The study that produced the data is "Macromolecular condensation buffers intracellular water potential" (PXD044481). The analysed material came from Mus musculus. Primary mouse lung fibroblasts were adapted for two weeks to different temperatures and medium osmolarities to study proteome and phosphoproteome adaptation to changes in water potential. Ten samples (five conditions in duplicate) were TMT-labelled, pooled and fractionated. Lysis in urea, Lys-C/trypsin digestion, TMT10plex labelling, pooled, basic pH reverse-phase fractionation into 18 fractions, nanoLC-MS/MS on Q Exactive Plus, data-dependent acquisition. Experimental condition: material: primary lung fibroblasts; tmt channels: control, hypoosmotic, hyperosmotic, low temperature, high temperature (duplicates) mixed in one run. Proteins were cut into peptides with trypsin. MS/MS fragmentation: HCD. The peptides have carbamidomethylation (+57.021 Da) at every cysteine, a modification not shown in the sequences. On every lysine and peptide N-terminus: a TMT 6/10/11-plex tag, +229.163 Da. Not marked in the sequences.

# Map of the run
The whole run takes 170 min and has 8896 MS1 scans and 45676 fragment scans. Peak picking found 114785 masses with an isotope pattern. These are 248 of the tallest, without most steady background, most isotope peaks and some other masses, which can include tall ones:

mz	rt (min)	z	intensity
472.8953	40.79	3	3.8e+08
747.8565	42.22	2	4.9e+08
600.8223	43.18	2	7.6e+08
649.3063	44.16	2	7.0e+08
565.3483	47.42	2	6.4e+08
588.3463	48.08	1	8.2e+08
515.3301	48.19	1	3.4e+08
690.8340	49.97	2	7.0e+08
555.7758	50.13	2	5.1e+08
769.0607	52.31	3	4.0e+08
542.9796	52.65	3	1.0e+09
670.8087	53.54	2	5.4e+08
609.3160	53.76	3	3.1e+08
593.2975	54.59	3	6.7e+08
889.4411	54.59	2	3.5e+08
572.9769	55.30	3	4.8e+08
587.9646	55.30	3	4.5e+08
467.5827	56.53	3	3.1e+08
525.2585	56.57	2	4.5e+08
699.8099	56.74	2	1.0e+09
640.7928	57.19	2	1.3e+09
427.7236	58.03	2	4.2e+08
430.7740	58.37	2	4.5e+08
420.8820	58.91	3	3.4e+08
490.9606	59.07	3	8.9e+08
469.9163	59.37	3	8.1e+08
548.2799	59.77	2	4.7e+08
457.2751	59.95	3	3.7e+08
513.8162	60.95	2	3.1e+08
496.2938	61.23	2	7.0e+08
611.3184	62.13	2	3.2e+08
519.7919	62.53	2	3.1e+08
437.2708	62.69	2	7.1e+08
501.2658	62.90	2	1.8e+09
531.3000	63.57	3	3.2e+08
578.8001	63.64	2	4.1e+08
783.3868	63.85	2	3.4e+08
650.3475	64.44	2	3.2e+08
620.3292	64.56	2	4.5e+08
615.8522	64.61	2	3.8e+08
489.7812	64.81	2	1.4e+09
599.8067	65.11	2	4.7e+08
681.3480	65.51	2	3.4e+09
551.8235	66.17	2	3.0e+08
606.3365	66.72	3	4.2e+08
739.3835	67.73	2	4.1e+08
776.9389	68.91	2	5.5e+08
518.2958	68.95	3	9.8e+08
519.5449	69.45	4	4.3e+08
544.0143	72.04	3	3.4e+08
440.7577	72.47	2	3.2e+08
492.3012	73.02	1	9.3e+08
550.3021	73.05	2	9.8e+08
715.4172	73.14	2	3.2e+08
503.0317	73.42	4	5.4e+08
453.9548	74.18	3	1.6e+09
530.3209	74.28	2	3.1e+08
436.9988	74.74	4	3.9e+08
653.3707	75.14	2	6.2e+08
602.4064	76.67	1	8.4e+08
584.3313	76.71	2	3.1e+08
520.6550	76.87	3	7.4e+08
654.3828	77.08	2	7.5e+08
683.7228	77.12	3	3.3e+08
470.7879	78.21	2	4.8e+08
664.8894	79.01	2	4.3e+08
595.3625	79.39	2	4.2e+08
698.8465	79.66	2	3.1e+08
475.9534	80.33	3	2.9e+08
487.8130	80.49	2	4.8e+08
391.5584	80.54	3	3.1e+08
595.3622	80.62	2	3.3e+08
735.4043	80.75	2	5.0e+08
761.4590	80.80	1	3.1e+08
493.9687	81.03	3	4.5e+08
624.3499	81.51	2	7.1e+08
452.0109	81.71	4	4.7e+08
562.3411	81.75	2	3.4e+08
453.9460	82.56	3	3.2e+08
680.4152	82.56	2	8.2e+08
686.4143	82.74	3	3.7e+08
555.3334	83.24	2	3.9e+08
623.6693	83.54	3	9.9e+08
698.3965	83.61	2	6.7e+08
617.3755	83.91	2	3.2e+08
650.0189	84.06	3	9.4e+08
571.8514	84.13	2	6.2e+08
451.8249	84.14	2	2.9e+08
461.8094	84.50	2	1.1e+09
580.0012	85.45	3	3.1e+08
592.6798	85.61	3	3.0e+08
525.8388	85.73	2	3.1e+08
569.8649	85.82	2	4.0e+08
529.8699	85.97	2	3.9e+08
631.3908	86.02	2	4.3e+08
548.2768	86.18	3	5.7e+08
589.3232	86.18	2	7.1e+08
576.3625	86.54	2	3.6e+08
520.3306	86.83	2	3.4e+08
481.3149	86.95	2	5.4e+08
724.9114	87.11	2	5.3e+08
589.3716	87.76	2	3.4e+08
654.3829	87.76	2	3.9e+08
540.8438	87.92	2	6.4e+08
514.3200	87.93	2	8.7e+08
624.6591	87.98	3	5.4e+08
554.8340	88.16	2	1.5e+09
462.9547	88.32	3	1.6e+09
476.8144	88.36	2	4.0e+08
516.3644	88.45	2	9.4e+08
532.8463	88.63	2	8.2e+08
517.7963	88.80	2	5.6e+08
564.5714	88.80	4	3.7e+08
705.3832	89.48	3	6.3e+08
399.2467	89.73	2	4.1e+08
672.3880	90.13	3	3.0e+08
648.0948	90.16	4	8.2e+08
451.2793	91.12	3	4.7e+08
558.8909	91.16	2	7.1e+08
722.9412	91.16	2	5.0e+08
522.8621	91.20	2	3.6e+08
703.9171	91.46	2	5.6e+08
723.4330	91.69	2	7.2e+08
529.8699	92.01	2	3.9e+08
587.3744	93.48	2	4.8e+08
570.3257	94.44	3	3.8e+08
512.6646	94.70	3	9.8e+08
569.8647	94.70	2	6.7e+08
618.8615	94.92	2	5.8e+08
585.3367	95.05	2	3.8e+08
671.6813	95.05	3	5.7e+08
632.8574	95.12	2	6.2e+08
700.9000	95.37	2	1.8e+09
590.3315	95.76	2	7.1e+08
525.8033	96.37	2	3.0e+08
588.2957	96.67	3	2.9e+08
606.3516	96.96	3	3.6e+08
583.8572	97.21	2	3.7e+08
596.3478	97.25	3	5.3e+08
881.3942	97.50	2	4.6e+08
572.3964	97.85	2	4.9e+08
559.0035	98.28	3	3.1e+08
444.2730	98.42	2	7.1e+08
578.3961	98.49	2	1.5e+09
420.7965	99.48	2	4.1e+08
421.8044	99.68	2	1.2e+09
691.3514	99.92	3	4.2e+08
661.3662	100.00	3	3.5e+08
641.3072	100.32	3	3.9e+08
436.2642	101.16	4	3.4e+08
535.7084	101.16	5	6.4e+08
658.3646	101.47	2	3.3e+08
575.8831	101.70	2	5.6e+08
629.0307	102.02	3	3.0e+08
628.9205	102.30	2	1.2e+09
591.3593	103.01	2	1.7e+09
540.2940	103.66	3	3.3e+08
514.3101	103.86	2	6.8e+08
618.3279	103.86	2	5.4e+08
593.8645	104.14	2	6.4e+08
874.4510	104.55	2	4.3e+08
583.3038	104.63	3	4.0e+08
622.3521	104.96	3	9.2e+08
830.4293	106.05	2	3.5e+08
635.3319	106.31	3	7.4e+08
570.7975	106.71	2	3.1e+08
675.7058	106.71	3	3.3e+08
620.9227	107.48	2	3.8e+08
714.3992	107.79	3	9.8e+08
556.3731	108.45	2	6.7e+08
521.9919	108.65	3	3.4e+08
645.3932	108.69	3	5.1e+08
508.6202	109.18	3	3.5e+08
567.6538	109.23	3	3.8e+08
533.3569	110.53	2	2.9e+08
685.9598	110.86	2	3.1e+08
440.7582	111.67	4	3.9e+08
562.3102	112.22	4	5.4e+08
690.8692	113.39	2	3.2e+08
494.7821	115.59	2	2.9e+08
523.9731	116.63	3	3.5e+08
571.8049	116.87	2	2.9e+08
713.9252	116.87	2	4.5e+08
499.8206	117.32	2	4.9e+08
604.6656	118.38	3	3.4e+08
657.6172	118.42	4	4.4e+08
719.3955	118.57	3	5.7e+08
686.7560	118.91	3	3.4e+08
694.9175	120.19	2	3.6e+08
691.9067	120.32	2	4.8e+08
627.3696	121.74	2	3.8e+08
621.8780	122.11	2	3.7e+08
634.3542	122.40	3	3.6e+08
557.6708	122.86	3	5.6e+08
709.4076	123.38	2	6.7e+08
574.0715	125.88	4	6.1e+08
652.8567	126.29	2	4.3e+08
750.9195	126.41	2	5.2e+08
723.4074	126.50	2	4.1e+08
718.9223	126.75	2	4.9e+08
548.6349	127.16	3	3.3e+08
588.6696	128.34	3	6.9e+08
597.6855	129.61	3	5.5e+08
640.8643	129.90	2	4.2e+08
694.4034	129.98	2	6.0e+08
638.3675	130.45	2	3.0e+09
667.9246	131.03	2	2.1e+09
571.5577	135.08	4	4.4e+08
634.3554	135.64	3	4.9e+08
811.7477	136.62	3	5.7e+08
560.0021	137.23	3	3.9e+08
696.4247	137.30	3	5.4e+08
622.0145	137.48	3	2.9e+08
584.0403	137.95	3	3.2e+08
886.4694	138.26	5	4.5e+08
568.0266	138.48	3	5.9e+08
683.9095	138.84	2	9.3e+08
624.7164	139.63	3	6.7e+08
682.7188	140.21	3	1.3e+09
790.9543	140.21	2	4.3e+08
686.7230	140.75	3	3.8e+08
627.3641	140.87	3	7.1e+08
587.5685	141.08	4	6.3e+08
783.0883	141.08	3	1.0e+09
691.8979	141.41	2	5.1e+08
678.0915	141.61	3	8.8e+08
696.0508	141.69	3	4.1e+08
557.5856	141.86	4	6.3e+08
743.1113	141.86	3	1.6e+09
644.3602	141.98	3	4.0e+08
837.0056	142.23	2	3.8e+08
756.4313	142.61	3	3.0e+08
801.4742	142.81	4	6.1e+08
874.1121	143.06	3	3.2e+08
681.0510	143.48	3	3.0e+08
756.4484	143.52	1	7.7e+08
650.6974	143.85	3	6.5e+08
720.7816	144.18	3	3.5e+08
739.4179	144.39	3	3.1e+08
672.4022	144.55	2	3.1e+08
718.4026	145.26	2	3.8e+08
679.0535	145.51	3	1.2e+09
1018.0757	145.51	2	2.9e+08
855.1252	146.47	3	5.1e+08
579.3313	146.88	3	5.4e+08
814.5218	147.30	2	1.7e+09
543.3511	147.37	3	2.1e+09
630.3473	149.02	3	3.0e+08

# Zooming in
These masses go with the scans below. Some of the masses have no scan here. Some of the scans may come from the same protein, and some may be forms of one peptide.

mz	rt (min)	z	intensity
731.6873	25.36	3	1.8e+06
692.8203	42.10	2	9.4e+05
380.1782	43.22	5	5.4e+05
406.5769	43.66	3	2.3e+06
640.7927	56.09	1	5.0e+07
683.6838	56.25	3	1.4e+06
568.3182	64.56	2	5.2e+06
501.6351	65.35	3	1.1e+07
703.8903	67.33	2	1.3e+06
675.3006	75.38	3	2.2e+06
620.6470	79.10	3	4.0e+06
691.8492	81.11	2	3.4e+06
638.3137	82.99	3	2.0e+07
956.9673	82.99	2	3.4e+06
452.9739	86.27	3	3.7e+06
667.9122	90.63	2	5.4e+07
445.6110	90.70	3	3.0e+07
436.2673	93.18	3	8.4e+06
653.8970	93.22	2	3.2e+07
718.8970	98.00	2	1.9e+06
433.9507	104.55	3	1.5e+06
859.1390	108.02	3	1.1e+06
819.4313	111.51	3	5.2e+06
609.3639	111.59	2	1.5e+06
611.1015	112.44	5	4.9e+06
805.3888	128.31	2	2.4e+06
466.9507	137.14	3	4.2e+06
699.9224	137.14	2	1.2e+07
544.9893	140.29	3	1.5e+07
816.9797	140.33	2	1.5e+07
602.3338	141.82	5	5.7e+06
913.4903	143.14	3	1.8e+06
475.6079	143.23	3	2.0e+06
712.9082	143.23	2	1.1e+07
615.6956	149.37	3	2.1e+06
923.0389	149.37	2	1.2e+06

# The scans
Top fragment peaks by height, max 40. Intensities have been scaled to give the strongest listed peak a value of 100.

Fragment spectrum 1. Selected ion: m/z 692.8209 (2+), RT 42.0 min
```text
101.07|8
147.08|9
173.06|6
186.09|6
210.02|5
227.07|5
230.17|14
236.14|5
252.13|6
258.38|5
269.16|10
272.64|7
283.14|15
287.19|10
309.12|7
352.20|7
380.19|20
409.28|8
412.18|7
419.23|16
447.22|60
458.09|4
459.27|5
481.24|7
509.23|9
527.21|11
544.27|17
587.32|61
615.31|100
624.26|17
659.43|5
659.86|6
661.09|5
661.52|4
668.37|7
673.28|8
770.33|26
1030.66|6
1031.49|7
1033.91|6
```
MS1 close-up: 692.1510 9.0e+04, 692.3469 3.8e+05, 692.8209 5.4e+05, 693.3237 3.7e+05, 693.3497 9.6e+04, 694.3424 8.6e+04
First choice: GCPAPPGQEDGA - 0.99
Ions assigned:
615.31 b_4
587.32 a_4
447.22 b_2
770.33 y_8
380.19 internal-PPGQ
544.27 b_3
624.26 internal-PPGQED
419.23 a_2
283.14 internal-PGQ
230.17 cleaved tag
527.21 internal-PGQED
287.19 b_1
509.23 internal-PPGQE
147.08 y_2
673.28 y_7
101.07 imm(Q)
412.18 internal-PGQE
173.06 internal-DG
186.09 internal-GQ
252.13 internal-PPG

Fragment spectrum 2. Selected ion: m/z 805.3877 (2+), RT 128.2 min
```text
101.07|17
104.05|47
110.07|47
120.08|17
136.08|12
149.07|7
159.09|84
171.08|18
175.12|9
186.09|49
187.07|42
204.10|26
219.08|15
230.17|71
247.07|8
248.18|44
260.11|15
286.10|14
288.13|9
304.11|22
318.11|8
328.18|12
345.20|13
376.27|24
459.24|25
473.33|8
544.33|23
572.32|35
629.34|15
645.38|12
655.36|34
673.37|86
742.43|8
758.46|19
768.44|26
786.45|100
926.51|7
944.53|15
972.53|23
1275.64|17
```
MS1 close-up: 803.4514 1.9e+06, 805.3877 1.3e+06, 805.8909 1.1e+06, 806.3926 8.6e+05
First choice: DNLTLWTSDMQG - 0.99
Ions assigned:
786.45 b_5
673.37 b_4
159.09 imm(W)
230.17 cleaved tag
186.09 y_2-18
104.05 imm(M)
187.07 y_2-17
572.32 b_3
655.36 b_4-18
768.44 b_5-18
204.10 y_2
459.24 b_2
544.33 a_3
972.53 b_6
304.11 internal-TSD
758.46 a_5
1275.64 b_9
101.07 imm(Q)
944.53 a_6
219.08 internal-DM-28
260.11 internal-MQ
286.10 internal-TSD-18
345.20 b_1
645.38 a_4
288.13 internal-WT
318.11 y_3-17
247.07 internal-DM

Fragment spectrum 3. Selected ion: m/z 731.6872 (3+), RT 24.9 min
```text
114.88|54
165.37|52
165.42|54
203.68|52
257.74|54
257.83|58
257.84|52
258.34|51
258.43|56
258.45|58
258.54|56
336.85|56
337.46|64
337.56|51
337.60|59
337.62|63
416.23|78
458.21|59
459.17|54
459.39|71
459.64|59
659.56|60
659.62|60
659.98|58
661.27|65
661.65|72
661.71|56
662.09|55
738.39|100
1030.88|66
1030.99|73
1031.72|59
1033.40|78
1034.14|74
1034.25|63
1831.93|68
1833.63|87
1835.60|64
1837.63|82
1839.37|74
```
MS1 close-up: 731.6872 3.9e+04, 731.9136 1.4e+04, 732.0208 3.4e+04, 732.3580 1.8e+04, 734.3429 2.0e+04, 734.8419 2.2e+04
First choice: AQHNDSEQTQSPPQPGSR - 0.60
Ions assigned:
738.39 y_7
416.23 y_4

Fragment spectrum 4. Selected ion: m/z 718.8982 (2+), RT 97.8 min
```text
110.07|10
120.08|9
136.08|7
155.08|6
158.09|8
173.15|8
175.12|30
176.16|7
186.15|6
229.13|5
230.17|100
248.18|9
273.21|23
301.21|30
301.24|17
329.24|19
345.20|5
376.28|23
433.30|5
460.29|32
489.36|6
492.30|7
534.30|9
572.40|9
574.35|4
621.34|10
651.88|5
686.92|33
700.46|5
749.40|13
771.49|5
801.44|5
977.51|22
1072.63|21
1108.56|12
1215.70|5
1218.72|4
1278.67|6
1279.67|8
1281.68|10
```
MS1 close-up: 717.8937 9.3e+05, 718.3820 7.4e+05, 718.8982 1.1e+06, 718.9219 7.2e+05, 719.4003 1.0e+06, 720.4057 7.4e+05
First choice: VYEQLDLTAR - 0.99
Ions assigned:
230.17 cleaved tag
460.29 y_4
175.12 y_1
977.51 b_6
329.24 b_1
301.24 a_1
749.40 b_4
1108.56 y_9
621.34 b_3
158.09 y_1-17
492.30 b_2
136.08 imm(Y)
229.13 y_2-17

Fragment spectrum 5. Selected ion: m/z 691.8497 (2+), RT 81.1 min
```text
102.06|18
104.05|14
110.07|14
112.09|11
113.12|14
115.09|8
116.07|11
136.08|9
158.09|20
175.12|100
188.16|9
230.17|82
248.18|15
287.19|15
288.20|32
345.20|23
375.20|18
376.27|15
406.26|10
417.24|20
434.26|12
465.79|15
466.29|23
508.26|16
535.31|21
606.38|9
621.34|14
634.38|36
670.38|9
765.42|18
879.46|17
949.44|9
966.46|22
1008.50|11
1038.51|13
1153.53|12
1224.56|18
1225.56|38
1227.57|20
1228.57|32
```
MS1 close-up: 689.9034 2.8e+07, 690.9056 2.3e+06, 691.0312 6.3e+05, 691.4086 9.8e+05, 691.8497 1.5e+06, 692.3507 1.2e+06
First choice: GFTVMNEAER - 0.99
Ions assigned:
175.12 y_1
230.17 cleaved tag
634.38 b_4
535.31 b_3
158.09 y_1-17
765.42 b_5
375.20 y_3
102.06 imm(E)
879.46 b_6
287.19 b_1
104.05 imm(M)
434.26 b_2
1008.50 b_7
112.09 imm(R-17)
406.26 a_2
606.38 a_4
949.44 y_8

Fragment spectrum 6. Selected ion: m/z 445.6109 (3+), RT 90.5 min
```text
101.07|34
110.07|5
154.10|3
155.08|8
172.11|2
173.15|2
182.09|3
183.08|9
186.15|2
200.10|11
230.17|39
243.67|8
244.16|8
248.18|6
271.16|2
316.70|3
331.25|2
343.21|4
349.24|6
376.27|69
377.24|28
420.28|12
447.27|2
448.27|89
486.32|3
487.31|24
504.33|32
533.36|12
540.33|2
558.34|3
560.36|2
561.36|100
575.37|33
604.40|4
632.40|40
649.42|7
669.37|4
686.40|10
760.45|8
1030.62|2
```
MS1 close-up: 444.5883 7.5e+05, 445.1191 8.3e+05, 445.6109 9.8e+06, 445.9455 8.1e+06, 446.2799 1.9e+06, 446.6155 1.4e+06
First choice: FALAQAQK - 0.99
Ions assigned:
561.36 b_3
448.27 b_2
376.27 y_1
632.40 b_4
230.17 cleaved tag
101.07 imm(Q)
575.37 y_3
504.33 y_2
377.24 b_1
487.31 y_2-17
533.36 a_3
420.28 a_2
200.10 internal-AQ
686.40 y_4-17
760.45 b_5
244.16 y_2-17^2
349.24 a_1
604.40 a_4
486.32 y_2-18
558.34 y_3-17
172.11 internal-AQ-28

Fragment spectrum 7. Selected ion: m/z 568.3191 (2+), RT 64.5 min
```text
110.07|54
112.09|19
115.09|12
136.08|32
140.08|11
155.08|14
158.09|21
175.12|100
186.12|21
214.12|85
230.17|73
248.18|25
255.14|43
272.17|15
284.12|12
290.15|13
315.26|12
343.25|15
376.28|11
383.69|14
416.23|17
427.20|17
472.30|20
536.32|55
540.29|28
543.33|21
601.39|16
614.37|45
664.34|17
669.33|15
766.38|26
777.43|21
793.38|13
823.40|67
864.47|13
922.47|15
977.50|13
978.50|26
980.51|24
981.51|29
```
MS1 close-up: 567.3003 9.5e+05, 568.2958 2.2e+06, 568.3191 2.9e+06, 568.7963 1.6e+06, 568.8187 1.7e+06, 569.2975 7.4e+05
First choice: LEAAYSPR - 0.99
Ions assigned:
175.12 y_1
230.17 cleaved tag
614.37 b_4
255.14 y_2-17
136.08 imm(Y)
777.43 b_5
158.09 y_1-17
543.33 b_3
472.30 b_2
112.09 imm(R-17)
664.34 y_6
343.25 b_1
272.17 y_2
864.47 b_6
793.38 y_7
315.26 a_1

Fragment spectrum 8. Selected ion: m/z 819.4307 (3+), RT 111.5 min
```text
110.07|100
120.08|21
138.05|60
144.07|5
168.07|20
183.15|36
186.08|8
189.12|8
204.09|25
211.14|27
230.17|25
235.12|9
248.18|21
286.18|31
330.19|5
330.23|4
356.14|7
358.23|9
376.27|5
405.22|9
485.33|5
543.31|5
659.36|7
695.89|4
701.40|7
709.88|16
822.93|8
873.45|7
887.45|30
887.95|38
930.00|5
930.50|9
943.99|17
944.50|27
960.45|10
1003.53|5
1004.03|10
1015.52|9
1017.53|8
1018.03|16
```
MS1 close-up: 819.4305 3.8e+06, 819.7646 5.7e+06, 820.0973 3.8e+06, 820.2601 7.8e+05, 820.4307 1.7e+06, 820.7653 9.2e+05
First choice: QGGASQSDKTPEELFHPLG - 0.99
Ions assigned:
110.07 imm(H)
887.95 b_13^2 iso1
183.15 internal-PL-28
286.18 y_3
887.45 b_13^2
944.50 b_14^2 iso1
211.14 internal-PL
230.17 cleaved tag
120.08 imm(F)
943.99 b_14^2
709.88 b_10^2
1018.03 b_15^2 iso1
960.45 b_8
235.12 internal-HP
358.23 b_1
405.22 y_4-18
189.12 y_2
1017.53 b_15^2
822.93 b_12^2
356.14 internal-PEE
659.36 b_9^2
543.31 b_4
330.23 a_1

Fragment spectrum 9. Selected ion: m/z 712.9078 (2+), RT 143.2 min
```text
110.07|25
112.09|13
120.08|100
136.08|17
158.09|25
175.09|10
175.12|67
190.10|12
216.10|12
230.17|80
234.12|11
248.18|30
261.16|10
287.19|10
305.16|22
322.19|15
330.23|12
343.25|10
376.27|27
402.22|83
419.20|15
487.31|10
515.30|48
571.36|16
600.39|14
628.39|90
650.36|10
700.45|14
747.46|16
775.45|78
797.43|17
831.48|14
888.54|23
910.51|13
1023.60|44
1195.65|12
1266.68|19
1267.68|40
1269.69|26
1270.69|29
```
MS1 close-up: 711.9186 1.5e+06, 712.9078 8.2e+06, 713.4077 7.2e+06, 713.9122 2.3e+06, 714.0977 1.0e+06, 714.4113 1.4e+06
First choice: GDLLFLTNFR - 0.99
Ions assigned:
120.08 imm(F)
628.39 b_4
402.22 b_2
230.17 cleaved tag
775.45 b_5
175.12 y_1
515.30 b_3
1023.60 y_8
158.09 y_1-17
888.54 b_6
305.16 y_2-17
797.43 y_6
747.46 a_5
322.19 y_2
419.20 y_3-17
600.39 a_4
112.09 imm(R-17)
910.51 y_7
216.10 internal-TN
650.36 y_5
487.31 a_3
261.16 internal-LF
287.19 b_1

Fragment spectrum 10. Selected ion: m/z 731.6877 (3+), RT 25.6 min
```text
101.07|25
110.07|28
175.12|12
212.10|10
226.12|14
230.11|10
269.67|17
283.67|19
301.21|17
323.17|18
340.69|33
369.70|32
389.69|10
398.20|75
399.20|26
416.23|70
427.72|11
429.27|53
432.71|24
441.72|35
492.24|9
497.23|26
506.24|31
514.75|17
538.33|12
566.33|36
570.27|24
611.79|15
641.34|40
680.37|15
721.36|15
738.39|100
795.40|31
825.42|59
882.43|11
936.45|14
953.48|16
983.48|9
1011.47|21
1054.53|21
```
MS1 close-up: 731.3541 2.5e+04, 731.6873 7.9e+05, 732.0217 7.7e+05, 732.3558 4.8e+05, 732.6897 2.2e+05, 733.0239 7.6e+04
First choice: AQHNDSEQTQSPPQPGSR - 0.99
Ions assigned:
738.39 y_7
398.20 b_5^2
416.23 y_4
825.42 y_8
429.27 b_2
641.34 y_6
566.33 b_3
441.72 b_6^2
340.69 b_4^2
369.70 y_7^2
506.24 b_7^2
795.40 b_5
110.07 imm(H)
399.20 y_4-17
497.23 b_7-18^2
101.07 imm(Q)
570.27 b_8^2
432.71 b_6-18^2
1054.53 y_10
1011.47 b_7
283.67 b_3^2
323.17 internal-PPQ
301.21 b_1
953.48 y_9
721.36 y_7-17
680.37 b_4
611.79 b_9-18^2
226.12 internal-PQ
936.45 y_9-17
538.33 a_3
175.12 y_1
882.43 b_6
212.10 internal-QT-18
230.11 internal-QT
389.69 b_5-17^2
983.48 a_7

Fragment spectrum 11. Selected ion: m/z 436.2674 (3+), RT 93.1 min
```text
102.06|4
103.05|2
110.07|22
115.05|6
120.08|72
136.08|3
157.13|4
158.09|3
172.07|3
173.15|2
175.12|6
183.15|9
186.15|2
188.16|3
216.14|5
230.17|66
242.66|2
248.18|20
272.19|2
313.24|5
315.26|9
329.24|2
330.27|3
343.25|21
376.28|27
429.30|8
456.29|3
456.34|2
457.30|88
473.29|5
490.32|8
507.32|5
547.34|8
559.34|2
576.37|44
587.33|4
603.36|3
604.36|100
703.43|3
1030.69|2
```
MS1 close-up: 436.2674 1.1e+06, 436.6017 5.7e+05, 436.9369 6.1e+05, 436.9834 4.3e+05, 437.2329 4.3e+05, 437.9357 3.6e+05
First choice: INFVGGNK - 0.99
Ions assigned:
604.36 b_3
457.30 b_2
120.08 imm(F)
230.17 cleaved tag
576.37 a_3
376.28 y_1
343.25 b_1
315.26 a_1
490.32 y_2
547.34 y_3
429.30 a_2
115.05 internal-GG
473.29 y_2-17
587.33 b_3-17
703.43 b_4
172.07 internal-GN

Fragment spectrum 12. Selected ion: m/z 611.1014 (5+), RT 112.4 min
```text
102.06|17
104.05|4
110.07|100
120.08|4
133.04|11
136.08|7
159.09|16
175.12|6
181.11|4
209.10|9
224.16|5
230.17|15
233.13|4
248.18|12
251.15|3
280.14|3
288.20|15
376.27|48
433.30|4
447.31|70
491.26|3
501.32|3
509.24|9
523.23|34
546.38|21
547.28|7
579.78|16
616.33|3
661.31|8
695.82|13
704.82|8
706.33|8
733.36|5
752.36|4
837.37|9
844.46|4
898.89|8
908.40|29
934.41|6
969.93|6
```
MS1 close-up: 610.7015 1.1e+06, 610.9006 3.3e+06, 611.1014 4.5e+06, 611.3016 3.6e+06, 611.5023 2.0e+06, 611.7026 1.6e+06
First choice: SEMEMAHLYSLCDAAHAQTEVAK picked at isotope +1 - 0.99
Ions assigned:
110.07 imm(H)
447.31 y_2
376.27 y_1
523.23 b_7^2
908.40 b_6
546.38 y_3
102.06 imm(E)
579.78 b_8^2
230.17 cleaved tag
695.82 b_10-18^2
133.04 imm(C(cam))
209.10 internal-AH
837.37 b_5
706.33 b_4
704.82 b_10^2
661.31 b_9^2
898.89 b_13^2
136.08 imm(Y)
969.93 b_15^2
934.41 b_14^2
224.16 y_2^2
104.05 imm(M)
181.11 internal-AH-28
752.36 b_11-18^2
251.15 internal-HL
280.14 internal-AAH

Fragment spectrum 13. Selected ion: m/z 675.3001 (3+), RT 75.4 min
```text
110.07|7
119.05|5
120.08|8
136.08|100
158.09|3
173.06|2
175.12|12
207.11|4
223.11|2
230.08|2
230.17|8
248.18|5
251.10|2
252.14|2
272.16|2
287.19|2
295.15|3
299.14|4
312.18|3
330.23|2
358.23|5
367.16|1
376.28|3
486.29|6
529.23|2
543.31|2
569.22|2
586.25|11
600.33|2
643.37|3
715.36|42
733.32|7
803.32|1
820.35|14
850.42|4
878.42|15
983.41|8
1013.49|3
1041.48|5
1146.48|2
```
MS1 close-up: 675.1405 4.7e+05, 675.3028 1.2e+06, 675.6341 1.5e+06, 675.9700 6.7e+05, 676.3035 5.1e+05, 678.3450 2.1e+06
First choice: GAQGGDYYYSFGGCHR - 0.99
Ions assigned:
136.08 imm(Y)
715.36 b_6
878.42 b_7
820.35 y_7
175.12 y_1
586.25 y_5
120.08 imm(F)
230.17 cleaved tag
983.41 y_8
733.32 y_6
110.07 imm(H)
486.29 b_3
1041.48 b_8
358.23 b_2
850.42 a_7
1013.49 a_8
312.18 y_2
158.09 y_1-17
295.15 y_2-17
529.23 y_4
230.08 internal-GGD
223.11 internal-YS-28
251.10 internal-YS
543.31 b_4
600.33 b_5
287.19 b_1
173.06 internal-GD
330.23 a_2
1146.48 y_9
569.22 y_5-17
803.32 y_7-17
367.16 y_6^2

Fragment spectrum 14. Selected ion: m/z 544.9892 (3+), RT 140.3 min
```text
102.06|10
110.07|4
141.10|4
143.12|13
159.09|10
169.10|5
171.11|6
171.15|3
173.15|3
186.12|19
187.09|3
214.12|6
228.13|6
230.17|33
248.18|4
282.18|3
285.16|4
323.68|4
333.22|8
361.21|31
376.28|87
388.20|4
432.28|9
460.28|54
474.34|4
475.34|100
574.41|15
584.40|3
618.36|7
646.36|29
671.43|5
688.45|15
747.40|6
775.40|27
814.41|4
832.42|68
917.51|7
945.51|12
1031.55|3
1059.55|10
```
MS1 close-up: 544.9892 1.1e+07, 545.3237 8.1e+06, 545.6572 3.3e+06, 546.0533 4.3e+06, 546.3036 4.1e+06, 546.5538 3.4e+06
First choice: MPLTCLVNVK - 0.65 or MPLTCLNVVK - 0.30
Ions assigned for the leading candidate:
475.34 y_2
376.28 y_1
832.42 b_5
230.17 cleaved tag
361.21 b_1
186.12 internal-VN-28
688.45 y_4
945.51 b_6
333.22 a_1
917.51 a_6
214.12 internal-VN
671.43 y_4-17
814.41 b_5-18

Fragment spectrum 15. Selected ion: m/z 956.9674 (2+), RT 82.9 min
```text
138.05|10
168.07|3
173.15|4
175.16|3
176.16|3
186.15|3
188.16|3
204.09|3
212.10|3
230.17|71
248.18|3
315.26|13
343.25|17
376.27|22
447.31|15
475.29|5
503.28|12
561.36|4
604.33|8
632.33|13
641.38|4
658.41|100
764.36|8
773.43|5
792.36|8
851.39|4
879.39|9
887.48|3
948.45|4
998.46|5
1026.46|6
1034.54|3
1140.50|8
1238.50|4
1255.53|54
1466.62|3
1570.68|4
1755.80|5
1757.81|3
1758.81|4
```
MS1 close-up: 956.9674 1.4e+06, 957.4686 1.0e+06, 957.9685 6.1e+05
First choice: LCECSFNDPNAK - 0.99
Ions assigned:
658.41 y_4
230.17 cleaved tag
1255.53 b_8
376.27 y_1
343.25 b_1
447.31 y_2
315.26 a_1
632.33 b_3
503.28 b_2
879.39 b_5
792.36 b_4
1140.50 b_7
604.33 a_3
764.36 a_4
1026.46 b_6
998.46 a_6
773.43 y_5
475.29 a_2
851.39 a_5
948.45 precursor-17^2
561.36 y_3
1238.50 b_8-17
641.38 y_4-17
1570.68 y_11
887.48 y_6
1466.62 b_10
212.10 internal-PN
1034.54 y_7

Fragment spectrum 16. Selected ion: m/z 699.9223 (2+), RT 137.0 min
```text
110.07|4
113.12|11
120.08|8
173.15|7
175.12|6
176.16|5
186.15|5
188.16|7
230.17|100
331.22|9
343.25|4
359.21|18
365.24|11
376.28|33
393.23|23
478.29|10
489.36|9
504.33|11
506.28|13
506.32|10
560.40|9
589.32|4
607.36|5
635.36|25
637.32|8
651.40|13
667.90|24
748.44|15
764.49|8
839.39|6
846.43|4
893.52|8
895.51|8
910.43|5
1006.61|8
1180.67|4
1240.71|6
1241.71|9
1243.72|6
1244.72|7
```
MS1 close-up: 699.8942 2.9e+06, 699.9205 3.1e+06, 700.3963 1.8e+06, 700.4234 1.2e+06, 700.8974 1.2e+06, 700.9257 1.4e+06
First choice: YLELFQK - 0.99
Ions assigned:
230.17 cleaved tag
376.28 y_1
635.36 b_3
393.23 b_1
748.44 b_4
651.40 y_3
365.24 a_1
504.33 y_2
506.32 b_2
764.49 y_4
893.52 y_5
1006.61 y_6
120.08 imm(F)
895.51 b_5
607.36 a_3

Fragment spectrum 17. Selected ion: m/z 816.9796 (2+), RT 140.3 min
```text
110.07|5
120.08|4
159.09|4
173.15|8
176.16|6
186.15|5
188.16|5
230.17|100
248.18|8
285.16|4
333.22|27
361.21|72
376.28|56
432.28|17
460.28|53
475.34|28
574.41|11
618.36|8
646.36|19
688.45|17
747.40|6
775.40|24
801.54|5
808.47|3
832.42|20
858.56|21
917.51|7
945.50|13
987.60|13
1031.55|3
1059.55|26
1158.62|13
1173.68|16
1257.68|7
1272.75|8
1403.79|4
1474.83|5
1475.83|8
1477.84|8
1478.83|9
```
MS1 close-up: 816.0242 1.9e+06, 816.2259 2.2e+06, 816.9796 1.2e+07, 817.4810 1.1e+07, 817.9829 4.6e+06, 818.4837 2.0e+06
First choice: MPLTCLVNVK - 0.55 or MPLTCLNVVK - 0.40
Ions assigned for the leading candidate:
230.17 cleaved tag
361.21 b_1
376.28 y_1
475.34 y_2
333.22 a_1
832.42 b_5
688.45 y_4
1158.62 b_8
945.50 b_6
1272.75 y_9
917.51 a_6
1257.68 b_9
801.54 y_5
808.47 precursor-17^2

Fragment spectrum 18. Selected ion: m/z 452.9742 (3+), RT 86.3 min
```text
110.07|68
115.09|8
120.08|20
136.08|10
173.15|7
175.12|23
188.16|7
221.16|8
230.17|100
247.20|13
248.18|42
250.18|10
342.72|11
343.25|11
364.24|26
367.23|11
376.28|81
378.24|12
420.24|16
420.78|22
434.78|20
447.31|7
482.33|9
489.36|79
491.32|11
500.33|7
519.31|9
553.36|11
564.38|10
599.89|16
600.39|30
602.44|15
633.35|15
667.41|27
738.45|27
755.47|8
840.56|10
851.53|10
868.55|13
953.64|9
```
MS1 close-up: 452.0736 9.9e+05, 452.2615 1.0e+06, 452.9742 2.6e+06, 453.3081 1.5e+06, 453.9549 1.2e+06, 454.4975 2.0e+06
First choice: LRANALIK - 0.99
Ions assigned:
230.17 cleaved tag
376.28 y_1
489.36 y_2
667.41 b_4-17
738.45 b_5-17
434.78 b_6^2
602.44 y_3
868.55 b_6
378.24 b_5^2
342.72 b_4^2
553.36 b_3-17
343.25 b_1
491.32 b_7^2
250.18 b_2^2
851.53 b_6-17
840.56 a_6
482.33 b_2-17
755.47 b_5

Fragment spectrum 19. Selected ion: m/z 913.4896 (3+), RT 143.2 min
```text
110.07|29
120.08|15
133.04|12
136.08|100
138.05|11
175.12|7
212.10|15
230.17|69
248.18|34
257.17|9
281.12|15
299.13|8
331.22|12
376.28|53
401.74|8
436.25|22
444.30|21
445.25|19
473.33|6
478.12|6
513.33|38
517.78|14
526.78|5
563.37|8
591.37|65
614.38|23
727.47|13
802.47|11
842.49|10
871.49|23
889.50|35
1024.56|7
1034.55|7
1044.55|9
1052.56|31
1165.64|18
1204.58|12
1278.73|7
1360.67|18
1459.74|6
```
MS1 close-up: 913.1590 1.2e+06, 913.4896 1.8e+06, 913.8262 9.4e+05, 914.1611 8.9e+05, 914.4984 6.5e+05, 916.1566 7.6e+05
First choice: TLFPNSYLLVGVCSDDLTHK picked at isotope +1 - 0.99
Ions assigned:
136.08 imm(Y)
230.17 cleaved tag
591.37 b_3
376.28 y_1
513.33 y_2
889.50 b_6
1052.56 b_7
110.07 imm(H)
614.38 y_3
871.49 b_6-18
444.30 b_2
1360.67 y_10
1165.64 b_8
212.10 internal-PN
120.08 imm(F)
281.12 internal-PNS-18
727.47 y_4
1204.58 y_8
133.04 imm(C(cam))
331.22 b_1
802.47 b_5
842.49 y_5
257.17 y_2^2
1044.55 y_7
299.13 internal-PNS
563.37 a_3
1024.56 a_7
1034.55 b_7-18
1278.73 b_9
478.12 internal-CSDD
1459.74 y_11

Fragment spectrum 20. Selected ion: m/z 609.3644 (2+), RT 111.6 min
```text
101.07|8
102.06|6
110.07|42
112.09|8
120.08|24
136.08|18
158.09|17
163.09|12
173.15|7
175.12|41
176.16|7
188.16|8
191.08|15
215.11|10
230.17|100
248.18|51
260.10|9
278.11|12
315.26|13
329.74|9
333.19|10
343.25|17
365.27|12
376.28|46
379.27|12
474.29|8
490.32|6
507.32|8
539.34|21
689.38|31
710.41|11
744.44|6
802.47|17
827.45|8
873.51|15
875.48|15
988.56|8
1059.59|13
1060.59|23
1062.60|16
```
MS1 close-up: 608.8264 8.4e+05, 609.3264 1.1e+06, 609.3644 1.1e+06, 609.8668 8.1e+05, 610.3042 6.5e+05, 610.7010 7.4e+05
First choice: LMTNLALGR - 0.99
Ions assigned:
230.17 cleaved tag
175.12 y_1
689.38 b_4
802.47 b_5
343.25 b_1
158.09 y_1-17
875.48 y_8
873.51 b_6
315.26 a_1
215.11 y_2-17
474.29 b_2
112.09 imm(R-17)
744.44 y_7

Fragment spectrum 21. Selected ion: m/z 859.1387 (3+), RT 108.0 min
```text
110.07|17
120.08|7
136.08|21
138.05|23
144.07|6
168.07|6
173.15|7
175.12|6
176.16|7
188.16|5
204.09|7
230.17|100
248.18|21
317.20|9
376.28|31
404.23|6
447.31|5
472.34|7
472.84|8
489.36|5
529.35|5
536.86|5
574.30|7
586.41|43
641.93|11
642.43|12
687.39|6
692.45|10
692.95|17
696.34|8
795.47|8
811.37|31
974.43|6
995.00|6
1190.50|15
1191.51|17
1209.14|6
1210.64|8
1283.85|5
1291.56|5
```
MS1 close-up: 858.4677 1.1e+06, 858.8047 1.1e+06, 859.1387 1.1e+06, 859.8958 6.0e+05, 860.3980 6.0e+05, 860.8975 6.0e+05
First choice: SSYEDYTDTPLEKPLK picked at isotope +2 - 0.99
Ions assigned:
230.17 cleaved tag
586.41 y_3
376.28 y_1
811.37 b_5
136.08 imm(Y)
1191.51 b_8 iso1
692.95 y_8^2 iso1
1190.50 b_8
642.43 y_7^2 iso1
641.93 y_7^2
692.45 y_8^2
317.20 b_1
696.34 b_4
472.84 y_4^2 iso1
472.34 y_4^2
974.43 b_6
404.23 b_2
489.36 y_2
536.86 y_5^2
1291.56 b_9

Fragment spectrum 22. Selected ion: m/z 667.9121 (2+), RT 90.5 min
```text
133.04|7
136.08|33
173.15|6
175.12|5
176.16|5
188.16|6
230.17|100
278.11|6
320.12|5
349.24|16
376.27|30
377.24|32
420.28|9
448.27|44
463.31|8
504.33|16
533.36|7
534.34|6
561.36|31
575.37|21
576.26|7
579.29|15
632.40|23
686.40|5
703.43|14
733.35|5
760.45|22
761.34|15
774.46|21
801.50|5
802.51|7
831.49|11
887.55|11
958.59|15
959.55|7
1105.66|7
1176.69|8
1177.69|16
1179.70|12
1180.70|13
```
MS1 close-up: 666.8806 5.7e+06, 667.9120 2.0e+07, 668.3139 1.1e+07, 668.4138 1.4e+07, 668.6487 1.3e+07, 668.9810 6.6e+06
Same neutral mass as scan 6, at another charge and at about the same time. Recurring here: scan 6's b_1, b_2, b_3, b_4, b_5, y_1, y_2 and y_3.
First choice: FALAQAQK - 0.99
Ions assigned:
230.17 cleaved tag
448.27 b_2
377.24 b_1
561.36 b_3
376.27 y_1
632.40 b_4
760.45 b_5
774.46 y_5
575.37 y_3
349.24 a_1
504.33 y_2
958.59 y_7
703.43 y_4
831.49 b_6
887.55 y_6
420.28 a_2
533.36 a_3
959.55 b_7
686.40 y_4-17

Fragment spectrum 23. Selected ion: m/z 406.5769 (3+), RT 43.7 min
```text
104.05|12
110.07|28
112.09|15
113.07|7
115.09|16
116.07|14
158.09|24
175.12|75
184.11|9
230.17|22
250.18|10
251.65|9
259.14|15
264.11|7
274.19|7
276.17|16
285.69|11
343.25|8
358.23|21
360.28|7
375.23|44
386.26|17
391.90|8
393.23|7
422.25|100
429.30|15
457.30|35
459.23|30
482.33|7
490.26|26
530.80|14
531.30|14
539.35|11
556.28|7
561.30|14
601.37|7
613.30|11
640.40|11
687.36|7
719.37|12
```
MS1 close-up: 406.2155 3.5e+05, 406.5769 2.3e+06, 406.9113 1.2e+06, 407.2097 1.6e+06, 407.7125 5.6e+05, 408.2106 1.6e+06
First choice: LRGTADVTR - 0.99
Ions assigned:
422.25 b_6^2
175.12 y_1
375.23 y_3
490.26 y_4
158.09 y_1-17
230.17 cleaved tag
276.17 y_2
259.14 y_2-17
112.09 imm(R-17)
561.30 y_5
719.37 y_7
539.35 b_3-17
640.40 b_4-17
250.18 b_2^2
343.25 b_1
482.33 b_2-17

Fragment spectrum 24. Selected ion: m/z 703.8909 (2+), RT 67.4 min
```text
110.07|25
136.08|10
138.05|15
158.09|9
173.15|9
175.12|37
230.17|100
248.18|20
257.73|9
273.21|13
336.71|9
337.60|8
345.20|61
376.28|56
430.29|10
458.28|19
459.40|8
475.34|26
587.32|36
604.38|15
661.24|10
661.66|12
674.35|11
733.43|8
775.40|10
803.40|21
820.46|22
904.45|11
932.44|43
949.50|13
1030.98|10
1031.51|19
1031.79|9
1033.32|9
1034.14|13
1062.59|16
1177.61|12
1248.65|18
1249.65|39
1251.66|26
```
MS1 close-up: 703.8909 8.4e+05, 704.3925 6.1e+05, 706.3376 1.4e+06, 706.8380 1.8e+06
First choice: DLESEEVK - 0.99
Ions assigned:
230.17 cleaved tag
345.20 b_1
376.28 y_1
932.44 b_6
587.32 b_3
475.34 y_2
820.46 y_5
803.40 b_5
1031.51 b_7
458.28 b_2
1062.59 y_7
604.38 y_3
949.50 y_6
674.35 b_4
904.45 a_6
775.40 a_5
430.29 a_2
733.43 y_4

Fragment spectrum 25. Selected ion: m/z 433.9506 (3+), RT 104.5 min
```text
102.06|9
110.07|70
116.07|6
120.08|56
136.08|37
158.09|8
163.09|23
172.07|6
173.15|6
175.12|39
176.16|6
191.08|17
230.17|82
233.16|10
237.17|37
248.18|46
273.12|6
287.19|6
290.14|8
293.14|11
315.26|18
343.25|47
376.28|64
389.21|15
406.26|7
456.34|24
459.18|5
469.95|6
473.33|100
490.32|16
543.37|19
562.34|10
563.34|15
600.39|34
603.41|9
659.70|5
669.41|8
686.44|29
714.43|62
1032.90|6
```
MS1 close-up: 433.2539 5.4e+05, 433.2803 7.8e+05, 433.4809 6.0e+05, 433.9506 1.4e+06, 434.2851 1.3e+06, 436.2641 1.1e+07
First choice: ILSGNLPK - 0.99
Ions assigned:
473.33 y_2
230.17 cleaved tag
376.28 y_1
714.43 b_5
343.25 b_1
237.17 y_2^2
600.39 b_4
686.44 a_5
456.34 b_2
543.37 b_3
315.26 a_1
172.07 internal-GN

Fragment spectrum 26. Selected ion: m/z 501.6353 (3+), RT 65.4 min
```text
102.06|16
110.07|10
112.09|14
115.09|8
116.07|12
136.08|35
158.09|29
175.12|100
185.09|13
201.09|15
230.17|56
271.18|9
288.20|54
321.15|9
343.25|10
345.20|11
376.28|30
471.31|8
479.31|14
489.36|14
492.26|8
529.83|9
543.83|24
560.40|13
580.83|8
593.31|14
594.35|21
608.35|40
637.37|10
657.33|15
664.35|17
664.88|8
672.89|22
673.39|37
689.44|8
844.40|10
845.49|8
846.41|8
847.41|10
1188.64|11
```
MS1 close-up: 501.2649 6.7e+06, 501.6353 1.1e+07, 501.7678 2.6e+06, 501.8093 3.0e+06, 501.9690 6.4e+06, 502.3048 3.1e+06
First choice: LQEKEELR - 0.99
Ions assigned:
175.12 y_1
230.17 cleaved tag
288.20 y_2
608.35 b_6^2
158.09 y_1-17
543.83 b_5^2
102.06 imm(E)
112.09 imm(R-17)
479.31 b_4^2
343.25 b_1
271.18 y_2-17
471.31 b_2
580.83 y_7^2

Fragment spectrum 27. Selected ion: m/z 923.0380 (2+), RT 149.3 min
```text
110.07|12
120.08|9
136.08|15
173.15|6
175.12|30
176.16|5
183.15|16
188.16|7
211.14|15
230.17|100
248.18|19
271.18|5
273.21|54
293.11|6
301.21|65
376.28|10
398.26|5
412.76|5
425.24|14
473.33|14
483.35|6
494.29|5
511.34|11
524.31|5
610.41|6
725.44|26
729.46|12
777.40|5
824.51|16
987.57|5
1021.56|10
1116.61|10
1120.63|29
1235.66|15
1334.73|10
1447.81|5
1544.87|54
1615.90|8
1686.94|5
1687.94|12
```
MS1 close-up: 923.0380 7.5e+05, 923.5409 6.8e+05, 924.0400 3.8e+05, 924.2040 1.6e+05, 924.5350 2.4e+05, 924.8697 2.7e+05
First choice: APLVDVYELTNLLR - 0.99
Ions assigned:
230.17 cleaved tag
301.21 b_1
273.21 a_1
1544.87 y_13
175.12 y_1
1120.63 y_9
725.44 b_5
183.15 internal-PL-28
824.51 b_6
211.14 internal-PL
1235.66 y_10
136.08 imm(Y)
425.24 internal-PLVD
729.46 y_6
511.34 b_3
1021.56 y_8
1334.73 y_11
1116.61 b_8
483.35 a_3
293.11 internal-YE
610.41 b_4
987.57 b_7
398.26 b_2
524.31 internal-PLVDV
1447.81 y_12
271.18 y_2-17

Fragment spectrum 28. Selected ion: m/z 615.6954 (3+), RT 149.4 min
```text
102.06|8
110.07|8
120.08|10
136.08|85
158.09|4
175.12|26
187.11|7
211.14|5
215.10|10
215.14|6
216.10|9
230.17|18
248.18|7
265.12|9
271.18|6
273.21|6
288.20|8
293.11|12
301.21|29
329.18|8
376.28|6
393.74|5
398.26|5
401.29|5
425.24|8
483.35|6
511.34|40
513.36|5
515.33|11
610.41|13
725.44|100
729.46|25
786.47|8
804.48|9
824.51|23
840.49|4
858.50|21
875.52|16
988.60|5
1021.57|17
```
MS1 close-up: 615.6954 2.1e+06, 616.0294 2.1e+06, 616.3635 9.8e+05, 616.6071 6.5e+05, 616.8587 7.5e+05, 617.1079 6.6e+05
The same neutral mass as scan 27, at another charge and at about the same time. Recurring here: scan 27's b_2, b_3, b_4, b_5, b_6, y_1, y_6 and y_8.
First choice: APLVDVYELTNLLR - 0.99
Ions assigned:
725.44 b_5
136.08 imm(Y)
511.34 b_3
301.21 b_1
175.12 y_1
729.46 y_6
824.51 b_6
858.50 y_7
230.17 cleaved tag
1021.57 y_8
610.41 b_4
293.11 internal-YE
515.33 y_4
215.10 internal-VD
265.12 internal-YE-28
216.10 internal-TN
288.20 y_2
102.06 imm(E)
425.24 internal-PLVD
329.18 internal-LTN
187.11 internal-VD-28
273.21 a_1
483.35 a_3
215.14 internal-LT
271.18 y_2-17
398.26 b_2
401.29 y_3
211.14 internal-PL
840.49 y_7-18
158.09 y_1-17

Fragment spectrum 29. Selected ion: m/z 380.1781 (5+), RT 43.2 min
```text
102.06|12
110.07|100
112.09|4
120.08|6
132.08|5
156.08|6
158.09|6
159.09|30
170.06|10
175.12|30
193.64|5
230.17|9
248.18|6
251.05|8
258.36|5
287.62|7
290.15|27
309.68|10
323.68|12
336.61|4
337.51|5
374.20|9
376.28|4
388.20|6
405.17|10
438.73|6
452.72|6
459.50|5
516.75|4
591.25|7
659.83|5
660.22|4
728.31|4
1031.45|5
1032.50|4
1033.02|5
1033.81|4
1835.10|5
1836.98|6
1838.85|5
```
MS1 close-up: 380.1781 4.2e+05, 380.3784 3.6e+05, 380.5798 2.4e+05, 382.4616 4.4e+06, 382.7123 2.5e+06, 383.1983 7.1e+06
First choice: RMEEEQHHWDDR - 0.99
Ions assigned:
110.07 imm(H)
175.12 y_1
159.09 imm(W)
290.15 y_2
102.06 imm(E)
323.68 b_3^2
405.17 y_3
230.17 cleaved tag
287.62 y_4-17^2
591.25 y_4
158.09 y_1-17
388.20 b_4^2
452.72 b_5^2
193.64 b_1^2
112.09 imm(R-17)
1032.50 b_6
728.31 y_5
516.75 b_6^2

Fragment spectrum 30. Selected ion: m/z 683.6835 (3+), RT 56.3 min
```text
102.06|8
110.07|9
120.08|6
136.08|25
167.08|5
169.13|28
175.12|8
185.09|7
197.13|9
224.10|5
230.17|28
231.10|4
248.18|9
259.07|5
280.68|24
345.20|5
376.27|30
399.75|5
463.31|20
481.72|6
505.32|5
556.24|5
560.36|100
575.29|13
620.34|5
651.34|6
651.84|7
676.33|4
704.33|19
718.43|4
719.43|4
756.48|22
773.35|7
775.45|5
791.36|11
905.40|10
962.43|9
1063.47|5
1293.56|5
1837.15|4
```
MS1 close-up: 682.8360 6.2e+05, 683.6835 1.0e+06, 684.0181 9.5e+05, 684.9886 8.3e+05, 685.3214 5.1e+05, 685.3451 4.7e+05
First choice: DTEESNGTTEPVPSK - 0.99
Ions assigned:
560.36 y_3
376.27 y_1
230.17 cleaved tag
169.13 internal-PV-28
280.68 y_3^2
756.48 y_5
463.31 y_2
704.33 b_4
575.29 b_3
791.36 b_5
905.40 b_6
197.13 internal-PV
962.43 b_7
102.06 imm(E)
185.09 internal-PS
773.35 b_5-18
1293.56 b_10
1063.47 b_8
167.08 internal-PS-18
345.20 b_1
676.33 a_4
231.10 internal-TE

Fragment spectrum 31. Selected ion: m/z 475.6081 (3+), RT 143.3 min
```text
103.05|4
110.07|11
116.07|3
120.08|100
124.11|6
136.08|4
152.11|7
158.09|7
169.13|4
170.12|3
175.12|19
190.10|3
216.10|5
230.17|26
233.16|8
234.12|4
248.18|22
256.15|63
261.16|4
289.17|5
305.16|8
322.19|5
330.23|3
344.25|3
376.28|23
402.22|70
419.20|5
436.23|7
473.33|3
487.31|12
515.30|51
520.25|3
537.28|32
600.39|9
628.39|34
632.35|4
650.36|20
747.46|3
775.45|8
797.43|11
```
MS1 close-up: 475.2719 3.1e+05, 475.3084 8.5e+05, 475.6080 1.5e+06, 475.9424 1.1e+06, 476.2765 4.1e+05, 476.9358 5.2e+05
Same neutral mass as scan 9, at another charge and at about the same time. Shared peaks include scan 9's b_2, b_3, b_4, b_5, y_1, y_2, y_5 and y_6.
First choice: GDLLFLTNFR - 0.99
Ions assigned:
120.08 imm(F)
402.22 b_2
515.30 b_3
628.39 b_4
537.28 y_4
230.17 cleaved tag
650.36 y_5
175.12 y_1
487.31 a_3
797.43 y_6
600.39 a_4
305.16 y_2-17
775.45 b_5
233.16 internal-LF-28
436.23 y_3
158.09 y_1-17
216.10 internal-TN
322.19 y_2
419.20 y_3-17
632.35 y_5-18
261.16 internal-LF
747.46 a_5
520.25 y_4-17

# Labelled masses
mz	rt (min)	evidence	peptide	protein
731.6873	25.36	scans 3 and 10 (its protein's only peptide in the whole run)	AQHNDSEQTQSPPQPGSR	Grem1 (rests on one peptide)
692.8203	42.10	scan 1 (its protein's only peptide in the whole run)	GCPAPPGQEDGA	Axl (rests on one peptide)
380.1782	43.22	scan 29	RMEEEQHHWDDR	Zfr
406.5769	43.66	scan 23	LRGTADVTR	Slc2a1
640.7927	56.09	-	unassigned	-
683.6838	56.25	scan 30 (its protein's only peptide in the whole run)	DTEESNGTTEPVPSK	Crybg3 (rests on one peptide)
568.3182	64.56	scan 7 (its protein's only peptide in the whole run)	LEAAYSPR	Utp20 (rests on one peptide)
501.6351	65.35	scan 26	LQEKEELR	Lmnb2 (or a close relative)
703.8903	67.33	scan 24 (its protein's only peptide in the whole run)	DLESEEVK	Beta-retroviral matrix protein domain-containing protein (Q9CRM2) (rests on one peptide)
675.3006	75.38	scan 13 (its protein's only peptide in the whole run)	GAQGGDYYYSFGGCHR	Srxn1 (rests on one peptide)
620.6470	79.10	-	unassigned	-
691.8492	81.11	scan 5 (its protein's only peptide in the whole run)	GFTVMNEAER	Pcyt1b (rests on one peptide)
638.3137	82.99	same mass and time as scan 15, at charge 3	LCECSFNDPNAK	Zfr
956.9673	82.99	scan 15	LCECSFNDPNAK	Zfr
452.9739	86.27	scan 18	LRANALIK	Tomm70
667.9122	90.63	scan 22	FALAQAQK	Tomm70
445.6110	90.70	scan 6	FALAQAQK	Tomm70
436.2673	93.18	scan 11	INFVGGNK	Zfr
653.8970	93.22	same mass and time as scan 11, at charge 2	INFVGGNK	Zfr
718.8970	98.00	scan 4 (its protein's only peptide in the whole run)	VYEQLDLTAR	Cdr2l (rests on one peptide)
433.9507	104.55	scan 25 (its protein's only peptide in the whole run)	ILSGNLPK	Vps53 (rests on one peptide)
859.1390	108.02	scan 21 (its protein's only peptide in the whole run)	SSYEDYTDTPLEKPLK picked at isotope +2	Brd9 (rests on one peptide)
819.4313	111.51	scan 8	QGGASQSDKTPEELFHPLG	Slc2a1
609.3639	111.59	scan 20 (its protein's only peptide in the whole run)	LMTNLALGR	Ctu2 (rests on one peptide)
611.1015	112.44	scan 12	SEMEMAHLYSLCDAAHAQTEVAK picked at isotope +1	Tomm70
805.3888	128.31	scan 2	DNLTLWTSDMQG	Ywhae
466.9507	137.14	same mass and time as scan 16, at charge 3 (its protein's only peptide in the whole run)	YLELFQK	Extl2 (rests on one peptide)
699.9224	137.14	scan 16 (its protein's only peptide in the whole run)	YLELFQK	Extl2 (rests on one peptide)
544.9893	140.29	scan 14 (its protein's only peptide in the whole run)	MPLTCLVNVK (uncertain)	L factor type I (LF1), if the peptide is right (rests on one peptide)
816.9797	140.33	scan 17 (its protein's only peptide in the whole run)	MPLTCLVNVK (uncertain)	L factor type I (LF1), if the peptide is right (rests on one peptide)
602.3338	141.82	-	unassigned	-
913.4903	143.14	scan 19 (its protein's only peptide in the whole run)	TLFPNSYLLVGVCSDDLTHK picked at isotope +1	Pcyt1b (rests on one peptide)
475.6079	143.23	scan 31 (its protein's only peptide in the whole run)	GDLLFLTNFR	Sec11c (rests on one peptide)
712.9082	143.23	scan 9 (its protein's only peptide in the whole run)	GDLLFLTNFR	Sec11c (rests on one peptide)
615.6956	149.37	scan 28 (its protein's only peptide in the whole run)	APLVDVYELTNLLR	Malt1 (rests on one peptide)
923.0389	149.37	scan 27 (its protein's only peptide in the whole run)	APLVDVYELTNLLR	Malt1 (rests on one peptide)

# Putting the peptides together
- Scans 5 and 19: 2 peptides of Choline-phosphate cytidylyltransferase B (Pcyt1b, Q811Q9). These scans cover residues 101-120 and 123-132 of its 369 residues.
- Scans 6, 12, 18 and 22: 3 peptides of Mitochondrial import receptor subunit TOM70 (Tomm70, Q9CZW5). These scans cover residues 368-375, 437-444 and 580-602 of its 611 residues.
- Scans 8 and 23: 2 peptides of Solute carrier family 2, facilitated glucose transporter member 1 (Slc2a1, P17809). These scans cover residues 231-239 and 469-487 of its 492 residues.
- Scans 11, 15 and 29: 3 peptides of Zinc finger RNA-binding protein (Zfr, O88532). These scans cover residues 502-509, 586-597 and 670-681 of its 1074 residues.